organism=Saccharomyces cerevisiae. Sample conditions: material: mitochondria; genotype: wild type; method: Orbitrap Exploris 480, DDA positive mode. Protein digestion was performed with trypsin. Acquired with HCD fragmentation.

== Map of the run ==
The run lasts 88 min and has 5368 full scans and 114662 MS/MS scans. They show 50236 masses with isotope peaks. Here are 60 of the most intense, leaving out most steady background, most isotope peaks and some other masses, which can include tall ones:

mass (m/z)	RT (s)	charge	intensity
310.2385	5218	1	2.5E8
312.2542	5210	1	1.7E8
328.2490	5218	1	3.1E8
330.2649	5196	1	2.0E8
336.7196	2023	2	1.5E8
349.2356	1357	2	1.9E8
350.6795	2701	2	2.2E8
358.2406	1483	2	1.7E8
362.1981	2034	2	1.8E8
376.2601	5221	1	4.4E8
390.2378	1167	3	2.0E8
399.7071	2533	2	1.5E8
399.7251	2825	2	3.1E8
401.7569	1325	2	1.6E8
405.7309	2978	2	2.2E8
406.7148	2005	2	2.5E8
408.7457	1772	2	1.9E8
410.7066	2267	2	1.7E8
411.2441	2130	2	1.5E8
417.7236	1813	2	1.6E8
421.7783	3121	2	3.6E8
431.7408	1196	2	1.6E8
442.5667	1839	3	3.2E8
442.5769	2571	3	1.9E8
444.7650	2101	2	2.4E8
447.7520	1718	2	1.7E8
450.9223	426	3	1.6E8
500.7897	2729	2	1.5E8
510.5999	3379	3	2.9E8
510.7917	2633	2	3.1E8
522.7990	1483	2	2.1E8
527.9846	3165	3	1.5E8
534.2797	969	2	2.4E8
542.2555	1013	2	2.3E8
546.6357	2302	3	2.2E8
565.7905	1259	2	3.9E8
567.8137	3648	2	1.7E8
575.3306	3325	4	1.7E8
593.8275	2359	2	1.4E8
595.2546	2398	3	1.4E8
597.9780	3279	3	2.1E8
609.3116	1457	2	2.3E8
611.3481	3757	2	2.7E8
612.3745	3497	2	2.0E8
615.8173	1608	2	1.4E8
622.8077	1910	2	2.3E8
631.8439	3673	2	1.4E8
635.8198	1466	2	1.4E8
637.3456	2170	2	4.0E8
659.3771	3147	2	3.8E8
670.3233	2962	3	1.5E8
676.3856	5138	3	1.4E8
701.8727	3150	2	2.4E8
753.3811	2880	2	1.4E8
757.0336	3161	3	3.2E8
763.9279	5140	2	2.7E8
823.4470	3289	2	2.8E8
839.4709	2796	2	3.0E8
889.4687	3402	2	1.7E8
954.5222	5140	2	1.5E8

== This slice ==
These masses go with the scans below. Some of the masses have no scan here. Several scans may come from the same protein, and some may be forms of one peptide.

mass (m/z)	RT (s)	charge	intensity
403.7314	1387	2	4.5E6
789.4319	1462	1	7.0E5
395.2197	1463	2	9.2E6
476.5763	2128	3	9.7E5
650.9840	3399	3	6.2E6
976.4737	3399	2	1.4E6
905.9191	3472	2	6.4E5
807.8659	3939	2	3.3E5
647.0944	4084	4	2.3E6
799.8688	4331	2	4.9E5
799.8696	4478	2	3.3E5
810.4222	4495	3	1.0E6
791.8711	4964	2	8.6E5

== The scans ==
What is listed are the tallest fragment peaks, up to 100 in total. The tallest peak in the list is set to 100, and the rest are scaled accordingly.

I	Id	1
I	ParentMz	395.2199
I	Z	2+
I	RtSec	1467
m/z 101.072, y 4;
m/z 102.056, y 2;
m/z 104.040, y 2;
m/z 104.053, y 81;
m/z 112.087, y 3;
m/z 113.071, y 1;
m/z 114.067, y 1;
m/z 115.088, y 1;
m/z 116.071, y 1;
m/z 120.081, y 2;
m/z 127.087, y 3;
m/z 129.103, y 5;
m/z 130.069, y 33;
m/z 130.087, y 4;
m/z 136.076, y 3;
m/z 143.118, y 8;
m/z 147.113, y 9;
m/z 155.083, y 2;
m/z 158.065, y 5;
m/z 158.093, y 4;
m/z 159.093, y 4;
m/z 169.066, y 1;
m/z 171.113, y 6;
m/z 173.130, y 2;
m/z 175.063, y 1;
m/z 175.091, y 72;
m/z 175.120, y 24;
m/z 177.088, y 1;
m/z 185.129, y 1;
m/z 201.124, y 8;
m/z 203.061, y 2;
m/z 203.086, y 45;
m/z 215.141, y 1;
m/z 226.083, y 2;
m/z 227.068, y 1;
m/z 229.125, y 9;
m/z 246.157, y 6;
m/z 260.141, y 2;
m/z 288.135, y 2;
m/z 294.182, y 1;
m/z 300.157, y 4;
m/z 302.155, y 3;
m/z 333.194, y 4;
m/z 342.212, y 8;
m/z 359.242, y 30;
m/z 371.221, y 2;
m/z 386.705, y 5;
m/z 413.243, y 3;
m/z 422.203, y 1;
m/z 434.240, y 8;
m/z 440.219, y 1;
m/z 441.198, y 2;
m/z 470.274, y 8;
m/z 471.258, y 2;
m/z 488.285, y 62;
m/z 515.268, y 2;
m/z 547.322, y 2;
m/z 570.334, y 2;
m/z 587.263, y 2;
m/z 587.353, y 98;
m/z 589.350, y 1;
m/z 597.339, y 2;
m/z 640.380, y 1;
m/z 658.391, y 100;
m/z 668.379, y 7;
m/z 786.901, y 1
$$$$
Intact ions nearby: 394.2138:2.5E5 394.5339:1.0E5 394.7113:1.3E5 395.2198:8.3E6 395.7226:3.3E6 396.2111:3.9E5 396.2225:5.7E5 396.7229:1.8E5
Peak identities:
175.120,y_1+
246.157,y_2+
359.242,y_3+
488.285,y_4+
587.353,y_5+
294.182,y_5++
658.391,y_6+
203.086,b_2+
302.155,b_3+
158.093,y_1-NH3+
342.212,y_3-NH3+
470.274,y_4-H2O+
471.258,y_4-NH3+
640.380,y_6-H2O+
175.091,a_2+
386.705,precursor-NH3++
143.118,int. AV-CO
171.113,int. AV
185.129,int. LA
300.157,int. AVE
413.243,int. AVEL
102.056,E immonium
104.053,M immonium
112.087,R-NH3 immonium
Peptide matches:
  MAVELAR | 99%

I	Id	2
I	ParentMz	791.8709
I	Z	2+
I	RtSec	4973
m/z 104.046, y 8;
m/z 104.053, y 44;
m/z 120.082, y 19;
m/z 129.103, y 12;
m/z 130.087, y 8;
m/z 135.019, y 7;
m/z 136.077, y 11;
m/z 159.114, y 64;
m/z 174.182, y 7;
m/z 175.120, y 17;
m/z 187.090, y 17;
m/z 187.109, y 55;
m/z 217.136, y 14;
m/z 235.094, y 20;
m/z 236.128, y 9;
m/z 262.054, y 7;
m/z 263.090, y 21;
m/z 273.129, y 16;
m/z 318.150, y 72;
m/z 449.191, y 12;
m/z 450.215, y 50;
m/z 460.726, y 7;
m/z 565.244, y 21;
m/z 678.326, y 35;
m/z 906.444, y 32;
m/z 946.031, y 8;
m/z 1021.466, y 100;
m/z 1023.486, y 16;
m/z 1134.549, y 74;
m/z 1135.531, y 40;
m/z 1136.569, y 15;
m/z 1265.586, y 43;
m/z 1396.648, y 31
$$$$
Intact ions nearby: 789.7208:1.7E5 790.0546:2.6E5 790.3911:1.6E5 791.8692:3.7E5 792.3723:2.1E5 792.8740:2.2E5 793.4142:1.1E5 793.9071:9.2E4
Peak identities:
175.120,y_1+
450.215,y_4+
565.244,y_5+
678.326,y_6+
906.444,y_8+
1021.466,y_9+
1134.549,y_10+
1265.586,y_11+
1396.648,y_12+
187.109,b_2+
318.150,b_3+
449.191,b_4+
159.114,a_2+
235.094,int. MM-CO
263.090,int. MM
104.053,M immonium
Peptide matches:
  SVMMIDDLLDSGMR | 99%

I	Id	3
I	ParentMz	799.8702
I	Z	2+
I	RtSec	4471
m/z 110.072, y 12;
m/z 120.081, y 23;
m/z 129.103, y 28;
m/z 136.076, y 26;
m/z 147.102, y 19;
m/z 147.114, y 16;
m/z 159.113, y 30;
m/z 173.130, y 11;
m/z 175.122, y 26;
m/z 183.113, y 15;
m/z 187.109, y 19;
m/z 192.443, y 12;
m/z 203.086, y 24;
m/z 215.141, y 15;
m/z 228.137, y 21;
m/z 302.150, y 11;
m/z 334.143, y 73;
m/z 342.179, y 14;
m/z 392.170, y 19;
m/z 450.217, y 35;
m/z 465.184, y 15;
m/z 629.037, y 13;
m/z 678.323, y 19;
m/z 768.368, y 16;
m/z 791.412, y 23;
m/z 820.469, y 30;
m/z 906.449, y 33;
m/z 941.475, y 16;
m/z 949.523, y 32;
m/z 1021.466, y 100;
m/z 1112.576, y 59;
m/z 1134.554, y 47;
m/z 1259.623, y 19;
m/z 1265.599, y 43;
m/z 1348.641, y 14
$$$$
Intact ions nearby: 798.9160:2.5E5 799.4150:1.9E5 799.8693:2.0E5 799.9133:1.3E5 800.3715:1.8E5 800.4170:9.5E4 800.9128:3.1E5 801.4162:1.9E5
Against scan 2, the neutral mass is about 16.00 Da heavier. Recurring here: scan 2's b_2+, y_1+, y_4+, y_6+, y_8+, y_9+, y_10+ and y_11+. Shifted by that mass: that scan's b_3+ to 334.143, b_4+ to 465.184.
Peak identities:
175.122,y_1+
450.217,y_4+
678.323,y_6+
791.412,y_7+
906.449,y_8+
1021.466,y_9+
1134.554,y_10+
1265.599,y_11+
187.109,b_2+
334.143,b_3+
465.184,b_4+
1348.641,y_12-CH4SO+
159.113,a_2+
392.170,int. M[Oxidation]MI
Peptide matches:
  SVM[Oxidation]MIDDLLDSGMR | 99%

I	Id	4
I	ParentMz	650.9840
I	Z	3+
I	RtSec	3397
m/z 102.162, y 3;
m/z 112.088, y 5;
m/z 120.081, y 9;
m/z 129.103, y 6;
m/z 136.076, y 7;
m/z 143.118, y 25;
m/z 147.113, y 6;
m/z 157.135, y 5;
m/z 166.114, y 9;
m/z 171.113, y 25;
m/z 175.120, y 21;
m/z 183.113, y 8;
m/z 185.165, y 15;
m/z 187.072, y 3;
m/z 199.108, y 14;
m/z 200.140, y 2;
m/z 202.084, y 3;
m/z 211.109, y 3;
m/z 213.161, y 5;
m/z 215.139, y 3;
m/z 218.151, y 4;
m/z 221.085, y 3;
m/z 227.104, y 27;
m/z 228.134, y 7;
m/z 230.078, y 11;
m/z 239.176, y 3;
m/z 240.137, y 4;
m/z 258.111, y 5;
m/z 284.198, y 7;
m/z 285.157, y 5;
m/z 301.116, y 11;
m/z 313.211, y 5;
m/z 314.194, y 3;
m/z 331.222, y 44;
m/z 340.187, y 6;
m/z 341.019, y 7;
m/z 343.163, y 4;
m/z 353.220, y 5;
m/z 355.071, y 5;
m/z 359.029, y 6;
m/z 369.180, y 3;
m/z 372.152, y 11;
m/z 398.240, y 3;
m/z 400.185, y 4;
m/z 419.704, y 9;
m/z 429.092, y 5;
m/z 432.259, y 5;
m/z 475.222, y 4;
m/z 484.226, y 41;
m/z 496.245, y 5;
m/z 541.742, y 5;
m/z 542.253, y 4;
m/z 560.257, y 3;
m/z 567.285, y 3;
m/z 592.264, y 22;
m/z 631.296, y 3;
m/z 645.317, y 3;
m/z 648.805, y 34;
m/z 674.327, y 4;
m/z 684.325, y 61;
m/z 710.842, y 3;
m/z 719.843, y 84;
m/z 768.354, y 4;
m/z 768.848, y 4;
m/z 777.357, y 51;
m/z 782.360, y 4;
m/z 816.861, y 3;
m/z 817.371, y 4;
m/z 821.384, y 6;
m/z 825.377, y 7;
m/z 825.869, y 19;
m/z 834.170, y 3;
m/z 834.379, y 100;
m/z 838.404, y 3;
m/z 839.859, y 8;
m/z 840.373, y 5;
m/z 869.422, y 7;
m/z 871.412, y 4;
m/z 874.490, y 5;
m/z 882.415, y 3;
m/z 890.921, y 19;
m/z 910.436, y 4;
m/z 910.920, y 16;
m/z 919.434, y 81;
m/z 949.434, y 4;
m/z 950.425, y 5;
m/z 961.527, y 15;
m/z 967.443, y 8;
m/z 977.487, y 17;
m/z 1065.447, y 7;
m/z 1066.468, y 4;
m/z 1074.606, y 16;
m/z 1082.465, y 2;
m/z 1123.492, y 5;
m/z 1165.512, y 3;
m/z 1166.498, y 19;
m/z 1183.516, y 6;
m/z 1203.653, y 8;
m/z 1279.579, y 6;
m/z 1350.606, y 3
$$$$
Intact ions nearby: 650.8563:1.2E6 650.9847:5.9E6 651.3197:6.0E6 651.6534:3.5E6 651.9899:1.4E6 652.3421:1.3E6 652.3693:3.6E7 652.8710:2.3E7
Peak identities:
175.120,y_1+
331.222,y_2+
166.114,y_2++
838.404,y_6+
419.704,y_6++
967.443,y_7+
484.226,y_7++
1082.465,y_8+
541.742,y_8++
1183.516,y_9+
592.264,y_9++
648.805,y_10++
684.325,y_11++
719.843,y_12++
777.357,y_13++
834.379,y_14++
890.921,y_15++
919.434,y_16++
171.113,b_2+
284.198,b_3+
398.240,b_4+
313.211,y_2-H2O+
314.194,y_2-NH3+
560.257,y_4-NH3+
949.434,y_7-H2O+
950.425,y_7-NH3+
475.222,y_7-H2O++
1065.447,y_8-NH3+
1165.512,y_9-H2O+
1166.498,y_9-NH3+
1279.579,y_10-NH3+
1350.606,y_11-NH3+
710.842,y_12-H2O++
768.354,y_13-H2O++
768.848,y_13-NH3++
825.377,y_14-H2O++
825.869,y_14-NH3++
882.415,y_15-NH3++
910.920,y_16-NH3++
496.245,b_5-NH3+
567.285,b_6-NH3+
143.118,a_2+
187.072,int. DA
200.140,int. LN-CO
202.084,int. ND-CO
215.139,int. IT
228.134,int. LN
230.078,int. ND
258.111,int. DAA
285.157,int. GLN
301.116,int. NDA
343.163,int. LND
372.152,int. NDAA
400.185,int. GLND
112.088,R-NH3 immonium
120.081,F immonium
Peptide matches:
  LGLNDAAITDEFNMDRR | 99%

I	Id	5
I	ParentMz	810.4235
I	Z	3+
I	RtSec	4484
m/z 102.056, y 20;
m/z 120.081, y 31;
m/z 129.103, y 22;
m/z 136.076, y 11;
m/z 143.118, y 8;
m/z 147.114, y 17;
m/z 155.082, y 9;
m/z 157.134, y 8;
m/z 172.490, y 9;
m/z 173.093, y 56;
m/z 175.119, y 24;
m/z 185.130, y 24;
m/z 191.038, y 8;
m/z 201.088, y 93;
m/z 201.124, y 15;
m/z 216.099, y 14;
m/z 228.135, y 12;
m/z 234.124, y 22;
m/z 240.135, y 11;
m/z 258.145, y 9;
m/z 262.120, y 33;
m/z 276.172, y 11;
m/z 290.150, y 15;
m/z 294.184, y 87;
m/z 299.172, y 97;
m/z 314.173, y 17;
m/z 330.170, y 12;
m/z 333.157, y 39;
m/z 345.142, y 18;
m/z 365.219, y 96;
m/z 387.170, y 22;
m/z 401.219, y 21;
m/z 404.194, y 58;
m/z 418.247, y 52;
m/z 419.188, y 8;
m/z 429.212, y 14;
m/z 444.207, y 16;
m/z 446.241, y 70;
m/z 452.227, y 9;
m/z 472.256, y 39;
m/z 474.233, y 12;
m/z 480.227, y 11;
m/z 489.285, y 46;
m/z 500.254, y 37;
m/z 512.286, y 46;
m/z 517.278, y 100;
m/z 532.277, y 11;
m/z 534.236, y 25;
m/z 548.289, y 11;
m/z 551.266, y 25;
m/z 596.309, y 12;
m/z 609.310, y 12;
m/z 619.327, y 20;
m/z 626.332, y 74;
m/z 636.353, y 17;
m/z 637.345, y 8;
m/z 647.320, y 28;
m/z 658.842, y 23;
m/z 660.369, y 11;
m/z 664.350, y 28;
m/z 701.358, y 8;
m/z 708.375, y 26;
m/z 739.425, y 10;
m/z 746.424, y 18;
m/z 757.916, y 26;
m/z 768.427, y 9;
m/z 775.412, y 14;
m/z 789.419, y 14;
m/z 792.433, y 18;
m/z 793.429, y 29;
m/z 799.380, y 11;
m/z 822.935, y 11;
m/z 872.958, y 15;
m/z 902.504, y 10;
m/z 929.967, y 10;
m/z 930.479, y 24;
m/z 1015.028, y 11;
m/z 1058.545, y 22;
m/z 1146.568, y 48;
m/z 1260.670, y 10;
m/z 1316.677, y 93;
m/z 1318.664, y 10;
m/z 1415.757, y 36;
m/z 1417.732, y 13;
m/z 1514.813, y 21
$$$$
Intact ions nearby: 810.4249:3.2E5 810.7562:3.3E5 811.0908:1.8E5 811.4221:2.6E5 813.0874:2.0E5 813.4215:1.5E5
Peak identities:
175.119,y_1+
290.150,y_2+
419.188,y_3+
532.277,y_4+
660.369,y_5+
789.419,y_6+
902.504,y_7+
1146.568,y_9+
1316.677,y_11+
658.842,y_11++
1415.757,y_12+
708.375,y_12++
1514.813,y_13+
757.916,y_13++
872.958,y_15++
929.967,y_16++
1015.028,y_18++
1058.545,y_19++
201.088,b_2+
314.173,b_3+
500.254,y_8-H2O++
173.093,a_2+
240.135,int. LSG-H2O
258.145,int. LSG
330.170,int. ELS
345.142,int. NTE
102.056,E immonium
Peptide matches:
  AELSGLNTEVVGIEDIEKLEDR | 99%

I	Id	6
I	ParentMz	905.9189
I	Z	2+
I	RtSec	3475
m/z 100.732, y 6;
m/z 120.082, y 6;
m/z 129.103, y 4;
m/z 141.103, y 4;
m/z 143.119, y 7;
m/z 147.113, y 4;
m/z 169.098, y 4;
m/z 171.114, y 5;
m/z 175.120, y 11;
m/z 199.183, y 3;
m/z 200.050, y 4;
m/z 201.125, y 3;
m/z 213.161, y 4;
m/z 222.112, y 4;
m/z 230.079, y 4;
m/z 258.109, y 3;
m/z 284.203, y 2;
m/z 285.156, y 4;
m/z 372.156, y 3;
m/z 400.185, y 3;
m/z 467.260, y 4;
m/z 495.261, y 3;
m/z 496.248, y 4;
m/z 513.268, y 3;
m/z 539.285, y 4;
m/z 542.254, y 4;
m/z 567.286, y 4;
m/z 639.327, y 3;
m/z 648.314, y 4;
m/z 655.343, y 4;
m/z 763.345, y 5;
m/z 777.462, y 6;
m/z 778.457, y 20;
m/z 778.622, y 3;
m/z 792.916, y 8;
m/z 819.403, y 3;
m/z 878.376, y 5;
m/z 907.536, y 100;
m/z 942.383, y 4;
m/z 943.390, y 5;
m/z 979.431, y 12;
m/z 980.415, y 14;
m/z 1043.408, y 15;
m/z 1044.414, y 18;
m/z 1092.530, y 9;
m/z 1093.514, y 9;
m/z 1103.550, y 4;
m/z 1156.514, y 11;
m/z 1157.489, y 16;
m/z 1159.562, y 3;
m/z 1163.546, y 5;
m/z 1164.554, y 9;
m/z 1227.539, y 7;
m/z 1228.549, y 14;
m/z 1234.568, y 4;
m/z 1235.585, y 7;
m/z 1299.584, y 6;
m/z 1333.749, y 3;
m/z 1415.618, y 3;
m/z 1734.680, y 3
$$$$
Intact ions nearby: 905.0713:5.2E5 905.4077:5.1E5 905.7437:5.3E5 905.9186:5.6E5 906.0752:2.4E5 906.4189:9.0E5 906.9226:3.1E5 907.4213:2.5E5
Against scan 4, this peptide measures about 140.11 Da lighter. The peaks in common include that scan's b_2+, b_3+ and y_1+. Moved by the same mass: scan 4's y_9+ to 1043.408 (y_8+ here).
Peak identities:
175.120,y_1+
1043.408,y_8+
1156.514,y_9+
1227.539,y_10+
171.114,b_2+
284.203,b_3+
513.268,b_5+
655.343,b_7+
763.345,y_6-CH4SO+
1163.546,y_10-CH4SO+
495.261,b_5-H2O+
496.248,b_5-NH3+
567.286,b_6-NH3+
143.119,a_2+
120.082,F immonium
1044.414,y_8+ isotope
Peptide matches:
  LGLNDAAITDEFNM[Oxidation]DR | 90%

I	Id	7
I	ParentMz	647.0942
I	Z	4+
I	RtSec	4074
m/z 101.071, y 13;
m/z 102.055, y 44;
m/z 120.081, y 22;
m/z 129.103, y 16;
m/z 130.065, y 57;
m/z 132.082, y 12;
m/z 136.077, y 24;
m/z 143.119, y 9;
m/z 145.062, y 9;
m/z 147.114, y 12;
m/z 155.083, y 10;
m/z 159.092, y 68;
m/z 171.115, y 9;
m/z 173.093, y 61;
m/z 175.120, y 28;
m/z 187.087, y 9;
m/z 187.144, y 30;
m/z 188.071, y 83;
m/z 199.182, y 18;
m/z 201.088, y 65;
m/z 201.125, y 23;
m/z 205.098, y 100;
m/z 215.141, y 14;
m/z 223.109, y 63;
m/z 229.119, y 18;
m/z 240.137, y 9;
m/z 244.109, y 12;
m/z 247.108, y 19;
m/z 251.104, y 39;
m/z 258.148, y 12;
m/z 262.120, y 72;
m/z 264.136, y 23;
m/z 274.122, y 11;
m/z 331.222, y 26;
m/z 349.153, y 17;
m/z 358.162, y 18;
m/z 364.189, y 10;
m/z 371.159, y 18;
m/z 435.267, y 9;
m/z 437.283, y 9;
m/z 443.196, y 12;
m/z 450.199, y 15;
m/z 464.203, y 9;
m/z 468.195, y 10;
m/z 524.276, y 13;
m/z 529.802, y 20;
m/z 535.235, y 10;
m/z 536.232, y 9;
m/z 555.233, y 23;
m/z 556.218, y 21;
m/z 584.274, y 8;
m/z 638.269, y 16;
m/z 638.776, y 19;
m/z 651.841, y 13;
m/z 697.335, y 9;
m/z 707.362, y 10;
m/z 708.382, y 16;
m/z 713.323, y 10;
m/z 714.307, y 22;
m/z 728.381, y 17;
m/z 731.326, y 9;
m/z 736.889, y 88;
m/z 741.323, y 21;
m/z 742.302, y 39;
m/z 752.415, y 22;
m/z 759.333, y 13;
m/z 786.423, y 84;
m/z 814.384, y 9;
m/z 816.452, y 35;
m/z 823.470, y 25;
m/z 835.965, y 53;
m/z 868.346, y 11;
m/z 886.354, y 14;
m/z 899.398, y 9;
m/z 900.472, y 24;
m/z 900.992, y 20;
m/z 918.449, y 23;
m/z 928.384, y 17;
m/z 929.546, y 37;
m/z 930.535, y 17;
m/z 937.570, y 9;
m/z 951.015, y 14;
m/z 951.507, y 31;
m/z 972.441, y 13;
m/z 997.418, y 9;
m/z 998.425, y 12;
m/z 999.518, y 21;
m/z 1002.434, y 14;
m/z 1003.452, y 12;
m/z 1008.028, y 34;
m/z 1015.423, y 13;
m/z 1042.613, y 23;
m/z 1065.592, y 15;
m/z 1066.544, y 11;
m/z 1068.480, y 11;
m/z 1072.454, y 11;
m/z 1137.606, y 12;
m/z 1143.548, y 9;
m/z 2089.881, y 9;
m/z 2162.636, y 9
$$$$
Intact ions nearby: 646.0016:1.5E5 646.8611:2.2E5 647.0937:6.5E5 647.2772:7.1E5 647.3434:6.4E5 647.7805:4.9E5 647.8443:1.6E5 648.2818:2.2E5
Compared with scan 5, this peptide measures about 156.10 Da heavier. Recurring here: that scan's b_2+ and y_1+. Shifted by that mass, divided by the ion's charge: that scan's y_11++ to 736.889 (y_12++ here), y_12++ to 786.423 (y_13++ here), y_13++ to 835.965 (y_14++ here), y_15++ to 951.015 (y_16++ here), y_16++ to 1008.028 (y_17++ here).
Peak identities:
175.120,y_1+
331.222,y_2+
529.802,y_8++
651.841,y_10++
708.382,y_11++
736.889,y_12++
786.423,y_13++
835.965,y_14++
900.472,y_15++
951.015,y_16++
1008.028,y_17++
201.088,b_2+
728.381,y_12-NH3++
999.518,y_17-NH3++
173.093,a_2+
240.137,int. LSG-H2O
258.148,int. LSG
358.162,int. IED
102.055,E immonium
Peptide matches:
  AELSGLNTEVVGIEDIEKLEDRR | 99%

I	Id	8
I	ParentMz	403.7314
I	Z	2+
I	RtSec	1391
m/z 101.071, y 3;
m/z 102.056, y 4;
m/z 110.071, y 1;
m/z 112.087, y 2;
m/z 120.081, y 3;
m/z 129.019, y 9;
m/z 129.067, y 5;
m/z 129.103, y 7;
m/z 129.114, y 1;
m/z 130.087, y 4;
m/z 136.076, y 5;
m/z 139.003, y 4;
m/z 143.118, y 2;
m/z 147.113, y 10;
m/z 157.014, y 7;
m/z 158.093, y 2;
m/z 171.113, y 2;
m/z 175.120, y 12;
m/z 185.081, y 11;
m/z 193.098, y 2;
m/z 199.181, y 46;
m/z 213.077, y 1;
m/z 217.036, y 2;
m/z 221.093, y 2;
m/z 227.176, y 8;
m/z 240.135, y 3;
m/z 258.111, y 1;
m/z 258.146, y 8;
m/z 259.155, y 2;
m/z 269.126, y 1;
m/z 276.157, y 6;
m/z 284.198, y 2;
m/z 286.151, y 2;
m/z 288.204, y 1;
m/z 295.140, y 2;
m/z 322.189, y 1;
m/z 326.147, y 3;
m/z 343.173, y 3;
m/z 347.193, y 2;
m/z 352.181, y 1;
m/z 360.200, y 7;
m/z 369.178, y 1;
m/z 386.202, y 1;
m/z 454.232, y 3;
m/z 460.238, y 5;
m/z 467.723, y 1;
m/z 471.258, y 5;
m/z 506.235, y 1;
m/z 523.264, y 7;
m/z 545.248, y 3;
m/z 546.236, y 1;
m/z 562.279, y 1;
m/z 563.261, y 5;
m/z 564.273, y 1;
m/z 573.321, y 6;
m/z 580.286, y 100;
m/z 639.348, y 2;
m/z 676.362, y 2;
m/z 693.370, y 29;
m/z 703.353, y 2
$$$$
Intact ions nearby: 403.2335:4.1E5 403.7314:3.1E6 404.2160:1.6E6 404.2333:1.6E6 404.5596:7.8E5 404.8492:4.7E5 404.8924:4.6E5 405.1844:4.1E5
Peak identities:
175.120,y_1+
360.200,y_3+
523.264,y_4+
580.286,y_5+
693.370,y_6+
347.193,y_6++
227.176,b_2+
284.198,b_3+
158.093,y_1-NH3+
286.151,y_2-NH3+
343.173,y_3-NH3+
506.235,y_4-NH3+
563.261,y_5-NH3+
199.181,a_2+
143.118,int. LG-CO
171.113,int. LG
193.098,int. GY-CO
221.093,int. GY
101.071,Q immonium
112.087,R-NH3 immonium
129.114,R immonium
136.076,Y immonium
Peptide matches:
  LLGYGQR | 99%

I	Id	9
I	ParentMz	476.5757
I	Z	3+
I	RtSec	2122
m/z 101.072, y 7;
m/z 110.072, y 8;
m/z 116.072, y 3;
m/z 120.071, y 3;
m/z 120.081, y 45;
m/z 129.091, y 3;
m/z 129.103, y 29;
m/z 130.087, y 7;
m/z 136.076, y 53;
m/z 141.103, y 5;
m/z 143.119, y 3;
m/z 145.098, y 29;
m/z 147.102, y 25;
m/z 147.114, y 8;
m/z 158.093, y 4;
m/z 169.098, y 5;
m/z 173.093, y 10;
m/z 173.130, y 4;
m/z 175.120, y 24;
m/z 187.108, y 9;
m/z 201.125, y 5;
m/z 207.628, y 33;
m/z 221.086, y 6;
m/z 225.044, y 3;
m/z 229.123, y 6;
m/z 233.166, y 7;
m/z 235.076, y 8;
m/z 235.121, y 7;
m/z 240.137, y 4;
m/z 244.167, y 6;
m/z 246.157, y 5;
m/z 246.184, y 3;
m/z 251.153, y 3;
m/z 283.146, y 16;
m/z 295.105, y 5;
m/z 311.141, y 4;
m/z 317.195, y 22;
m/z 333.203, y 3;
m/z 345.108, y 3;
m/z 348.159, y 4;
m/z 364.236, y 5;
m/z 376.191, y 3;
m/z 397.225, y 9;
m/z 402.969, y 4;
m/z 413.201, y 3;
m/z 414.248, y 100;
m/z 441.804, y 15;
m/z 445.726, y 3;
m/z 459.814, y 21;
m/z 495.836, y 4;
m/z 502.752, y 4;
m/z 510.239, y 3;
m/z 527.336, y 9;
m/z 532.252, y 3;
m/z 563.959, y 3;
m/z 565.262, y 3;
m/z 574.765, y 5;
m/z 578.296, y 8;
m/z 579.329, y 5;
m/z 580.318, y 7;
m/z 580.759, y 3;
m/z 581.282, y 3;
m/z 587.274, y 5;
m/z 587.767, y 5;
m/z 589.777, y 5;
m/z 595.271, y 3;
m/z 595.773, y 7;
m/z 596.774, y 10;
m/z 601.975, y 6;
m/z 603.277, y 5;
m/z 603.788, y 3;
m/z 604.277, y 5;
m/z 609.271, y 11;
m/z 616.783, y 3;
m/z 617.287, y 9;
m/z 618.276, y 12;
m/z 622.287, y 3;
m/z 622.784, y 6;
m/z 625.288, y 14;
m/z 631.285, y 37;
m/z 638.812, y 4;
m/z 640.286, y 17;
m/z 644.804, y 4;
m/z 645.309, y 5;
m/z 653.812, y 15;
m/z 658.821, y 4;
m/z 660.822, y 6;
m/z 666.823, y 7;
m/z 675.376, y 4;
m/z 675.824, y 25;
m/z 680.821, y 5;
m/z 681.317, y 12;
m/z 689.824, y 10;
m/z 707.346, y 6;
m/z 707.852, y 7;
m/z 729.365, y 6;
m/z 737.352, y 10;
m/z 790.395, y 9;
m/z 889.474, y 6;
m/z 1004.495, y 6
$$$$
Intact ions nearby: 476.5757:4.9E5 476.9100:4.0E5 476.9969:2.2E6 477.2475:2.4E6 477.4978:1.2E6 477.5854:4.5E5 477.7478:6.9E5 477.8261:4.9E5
Peak identities:
147.114,y_1+
244.167,y_2+
675.376,y_6+
790.395,y_7+
889.474,y_8+
1004.495,y_9+
502.752,y_9++
311.141,b_2+
129.103,y_1-H2O+
130.087,y_1-NH3+
283.146,a_2+
120.081,F immonium
136.076,Y immonium
Peptide matches:
  YFLDVDDSKTPK | 99%

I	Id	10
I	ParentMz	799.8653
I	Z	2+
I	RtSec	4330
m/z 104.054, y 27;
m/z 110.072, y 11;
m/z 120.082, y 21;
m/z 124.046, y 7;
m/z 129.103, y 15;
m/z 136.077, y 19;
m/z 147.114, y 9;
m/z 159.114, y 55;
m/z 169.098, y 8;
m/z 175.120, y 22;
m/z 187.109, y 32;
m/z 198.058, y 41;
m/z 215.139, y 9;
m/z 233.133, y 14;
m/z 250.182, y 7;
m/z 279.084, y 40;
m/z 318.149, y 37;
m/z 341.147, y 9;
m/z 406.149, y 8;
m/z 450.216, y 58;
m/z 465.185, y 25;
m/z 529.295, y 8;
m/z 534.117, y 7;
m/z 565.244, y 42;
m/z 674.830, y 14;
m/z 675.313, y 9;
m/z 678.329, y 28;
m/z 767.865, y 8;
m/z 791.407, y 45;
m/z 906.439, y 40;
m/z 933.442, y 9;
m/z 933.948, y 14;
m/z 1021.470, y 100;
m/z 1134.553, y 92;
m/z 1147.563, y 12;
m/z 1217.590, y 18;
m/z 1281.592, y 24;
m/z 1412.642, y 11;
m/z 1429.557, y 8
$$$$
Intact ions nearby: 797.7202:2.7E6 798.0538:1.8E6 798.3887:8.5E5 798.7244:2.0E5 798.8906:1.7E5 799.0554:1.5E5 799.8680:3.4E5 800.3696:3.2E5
The same precursor as scan 3, but 2 min earlier. A modification may sit on another residue here, which would move the fragments between the two sites. Recurring here: that scan's b_4+, y_1+, y_4+, y_6+, y_7+, y_8+, y_9+ and y_10+.
Peak identities:
175.120,y_1+
450.216,y_4+
565.244,y_5+
678.329,y_6+
791.407,y_7+
906.439,y_8+
1021.470,y_9+
1134.553,y_10+
1281.592,y_11+
1412.642,y_12+
187.109,b_2+
318.149,b_3+
465.185,b_4+
1217.590,y_11-CH4SO+
169.098,b_2-H2O+
159.114,a_2+
279.084,int. MM[Oxidation]
104.054,M immonium
Peptide matches:
  SVMM[Oxidation]IDDLLDSGMR | 99%

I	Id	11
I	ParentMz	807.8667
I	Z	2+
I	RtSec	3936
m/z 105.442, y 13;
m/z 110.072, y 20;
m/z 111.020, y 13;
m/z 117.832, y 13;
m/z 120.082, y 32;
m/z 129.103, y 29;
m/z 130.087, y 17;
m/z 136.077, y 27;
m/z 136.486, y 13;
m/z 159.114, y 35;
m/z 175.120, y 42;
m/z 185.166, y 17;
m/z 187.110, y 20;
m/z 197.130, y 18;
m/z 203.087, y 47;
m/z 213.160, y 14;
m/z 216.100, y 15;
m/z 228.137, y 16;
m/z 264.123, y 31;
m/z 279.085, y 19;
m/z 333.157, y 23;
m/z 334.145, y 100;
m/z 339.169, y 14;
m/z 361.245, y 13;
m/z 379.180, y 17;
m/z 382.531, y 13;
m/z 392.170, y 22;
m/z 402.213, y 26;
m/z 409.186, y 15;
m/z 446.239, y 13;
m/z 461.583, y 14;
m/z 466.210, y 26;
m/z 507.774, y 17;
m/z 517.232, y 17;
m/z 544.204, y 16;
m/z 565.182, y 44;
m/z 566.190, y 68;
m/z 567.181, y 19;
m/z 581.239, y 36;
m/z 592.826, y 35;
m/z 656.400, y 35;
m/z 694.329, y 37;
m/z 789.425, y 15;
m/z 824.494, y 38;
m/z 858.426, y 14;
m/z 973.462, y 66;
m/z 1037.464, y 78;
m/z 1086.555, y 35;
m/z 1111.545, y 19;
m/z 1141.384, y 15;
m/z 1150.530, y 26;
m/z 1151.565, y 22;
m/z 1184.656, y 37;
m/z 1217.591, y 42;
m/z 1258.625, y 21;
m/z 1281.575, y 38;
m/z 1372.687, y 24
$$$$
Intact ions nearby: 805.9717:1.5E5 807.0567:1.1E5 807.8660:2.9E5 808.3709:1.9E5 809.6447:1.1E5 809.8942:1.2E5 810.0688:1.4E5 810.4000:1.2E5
Against scan 3, this peptide measures about 15.99 Da heavier. Recurring here: scan 3's b_2+, b_3+ and y_1+. Moved by the same mass: scan 3's y_4+ to 466.210, y_6+ to 694.329, y_9+ to 1037.464, y_10+ to 1150.530, y_11+ to 1281.575.
Peak identities:
175.120,y_1+
379.180,y_3+
466.210,y_4+
581.239,y_5+
694.329,y_6+
1037.464,y_9+
1150.530,y_10+
1281.575,y_11+
187.110,b_2+
334.145,b_3+
402.213,y_4-CH4SO+
973.462,y_9-CH4SO+
1086.555,y_10-CH4SO+
1217.591,y_11-CH4SO+
159.114,a_2+
392.170,int. M[Oxidation]MI
Peptide matches:
  SVM[Oxidation]MIDDLLDSGM[Oxidation]R | 99%

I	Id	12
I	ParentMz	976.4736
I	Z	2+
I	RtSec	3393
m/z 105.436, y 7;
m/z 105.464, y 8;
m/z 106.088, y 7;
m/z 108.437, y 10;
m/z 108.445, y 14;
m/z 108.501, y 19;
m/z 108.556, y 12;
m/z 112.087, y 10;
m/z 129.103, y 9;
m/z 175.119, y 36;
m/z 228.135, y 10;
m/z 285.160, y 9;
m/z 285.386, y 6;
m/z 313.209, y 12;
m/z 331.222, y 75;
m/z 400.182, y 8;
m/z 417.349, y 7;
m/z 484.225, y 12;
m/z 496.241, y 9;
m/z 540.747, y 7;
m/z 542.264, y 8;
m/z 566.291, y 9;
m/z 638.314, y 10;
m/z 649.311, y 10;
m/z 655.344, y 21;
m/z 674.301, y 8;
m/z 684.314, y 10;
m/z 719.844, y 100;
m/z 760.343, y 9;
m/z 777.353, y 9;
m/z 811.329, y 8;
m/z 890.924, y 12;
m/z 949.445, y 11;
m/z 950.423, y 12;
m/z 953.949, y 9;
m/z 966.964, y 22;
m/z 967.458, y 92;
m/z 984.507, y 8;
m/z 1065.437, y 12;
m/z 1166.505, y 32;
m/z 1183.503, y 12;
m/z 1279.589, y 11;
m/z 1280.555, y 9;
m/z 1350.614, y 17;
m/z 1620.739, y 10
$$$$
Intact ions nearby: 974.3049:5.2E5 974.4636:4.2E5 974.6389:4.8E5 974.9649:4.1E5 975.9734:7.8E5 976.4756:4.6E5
Peak identities:
175.119,y_1+
331.222,y_2+
967.458,y_7+
1183.503,y_9+
684.314,y_11++
719.844,y_12++
777.353,y_13++
890.924,y_15++
655.344,b_7+
984.507,b_10+
1620.739,b_15+
313.209,y_2-H2O+
674.301,y_5-NH3+
949.445,y_7-H2O+
950.423,y_7-NH3+
1065.437,y_8-NH3+
1166.505,y_9-NH3+
1279.589,y_10-NH3+
1350.614,y_11-NH3+
496.241,b_5-NH3+
566.291,b_6-H2O+
638.314,b_7-NH3+
966.964,precursor-H2O++
228.135,int. LN
400.182,int. GLND
112.087,R-NH3 immonium
Peptide matches:
  LGLNDAAITDEFNMDRR picked at isotope +1 | 99%

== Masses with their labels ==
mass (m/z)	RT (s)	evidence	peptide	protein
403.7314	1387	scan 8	LLGYGQR	AIM18
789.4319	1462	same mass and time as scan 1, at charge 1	MAVELAR	MRPS28
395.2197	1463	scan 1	MAVELAR	MRPS28
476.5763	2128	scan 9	YFLDVDDSKTPK	AIM18
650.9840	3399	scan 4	LGLNDAAITDEFNMDRR	MRPS28
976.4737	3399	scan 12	LGLNDAAITDEFNMDRR picked at isotope +1	MRPS28
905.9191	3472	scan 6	LGLNDAAITDEFNM[Oxidation]DR	MRPS28
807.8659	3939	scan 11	SVM[Oxidation]MIDDLLDSGM[Oxidation]R	AIM18
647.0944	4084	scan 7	AELSGLNTEVVGIEDIEKLEDRR	MRPS28
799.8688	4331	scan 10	SVMM[Oxidation]IDDLLDSGMR	AIM18
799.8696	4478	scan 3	SVM[Oxidation]MIDDLLDSGMR	AIM18
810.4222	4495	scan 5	AELSGLNTEVVGIEDIEKLEDR	MRPS28
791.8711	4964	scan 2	SVMMIDDLLDSGMR	AIM18

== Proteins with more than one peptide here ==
- Scans 1, 4, 5, 6, 7 and 12: 5 peptides of Small ribosomal subunit protein uS15m (MRPS28, P21771). These scans cover residues 113-135, 155-161 and 234-250 of its 286 residues.
- Scans 2, 3, 8, 9, 10 and 11: 3 peptides of Altered inheritance of mitochondria protein 18, mitochondrial (AIM18, P38884). These scans cover residues 117-123, 159-170 and 184-197 of its 321 residues.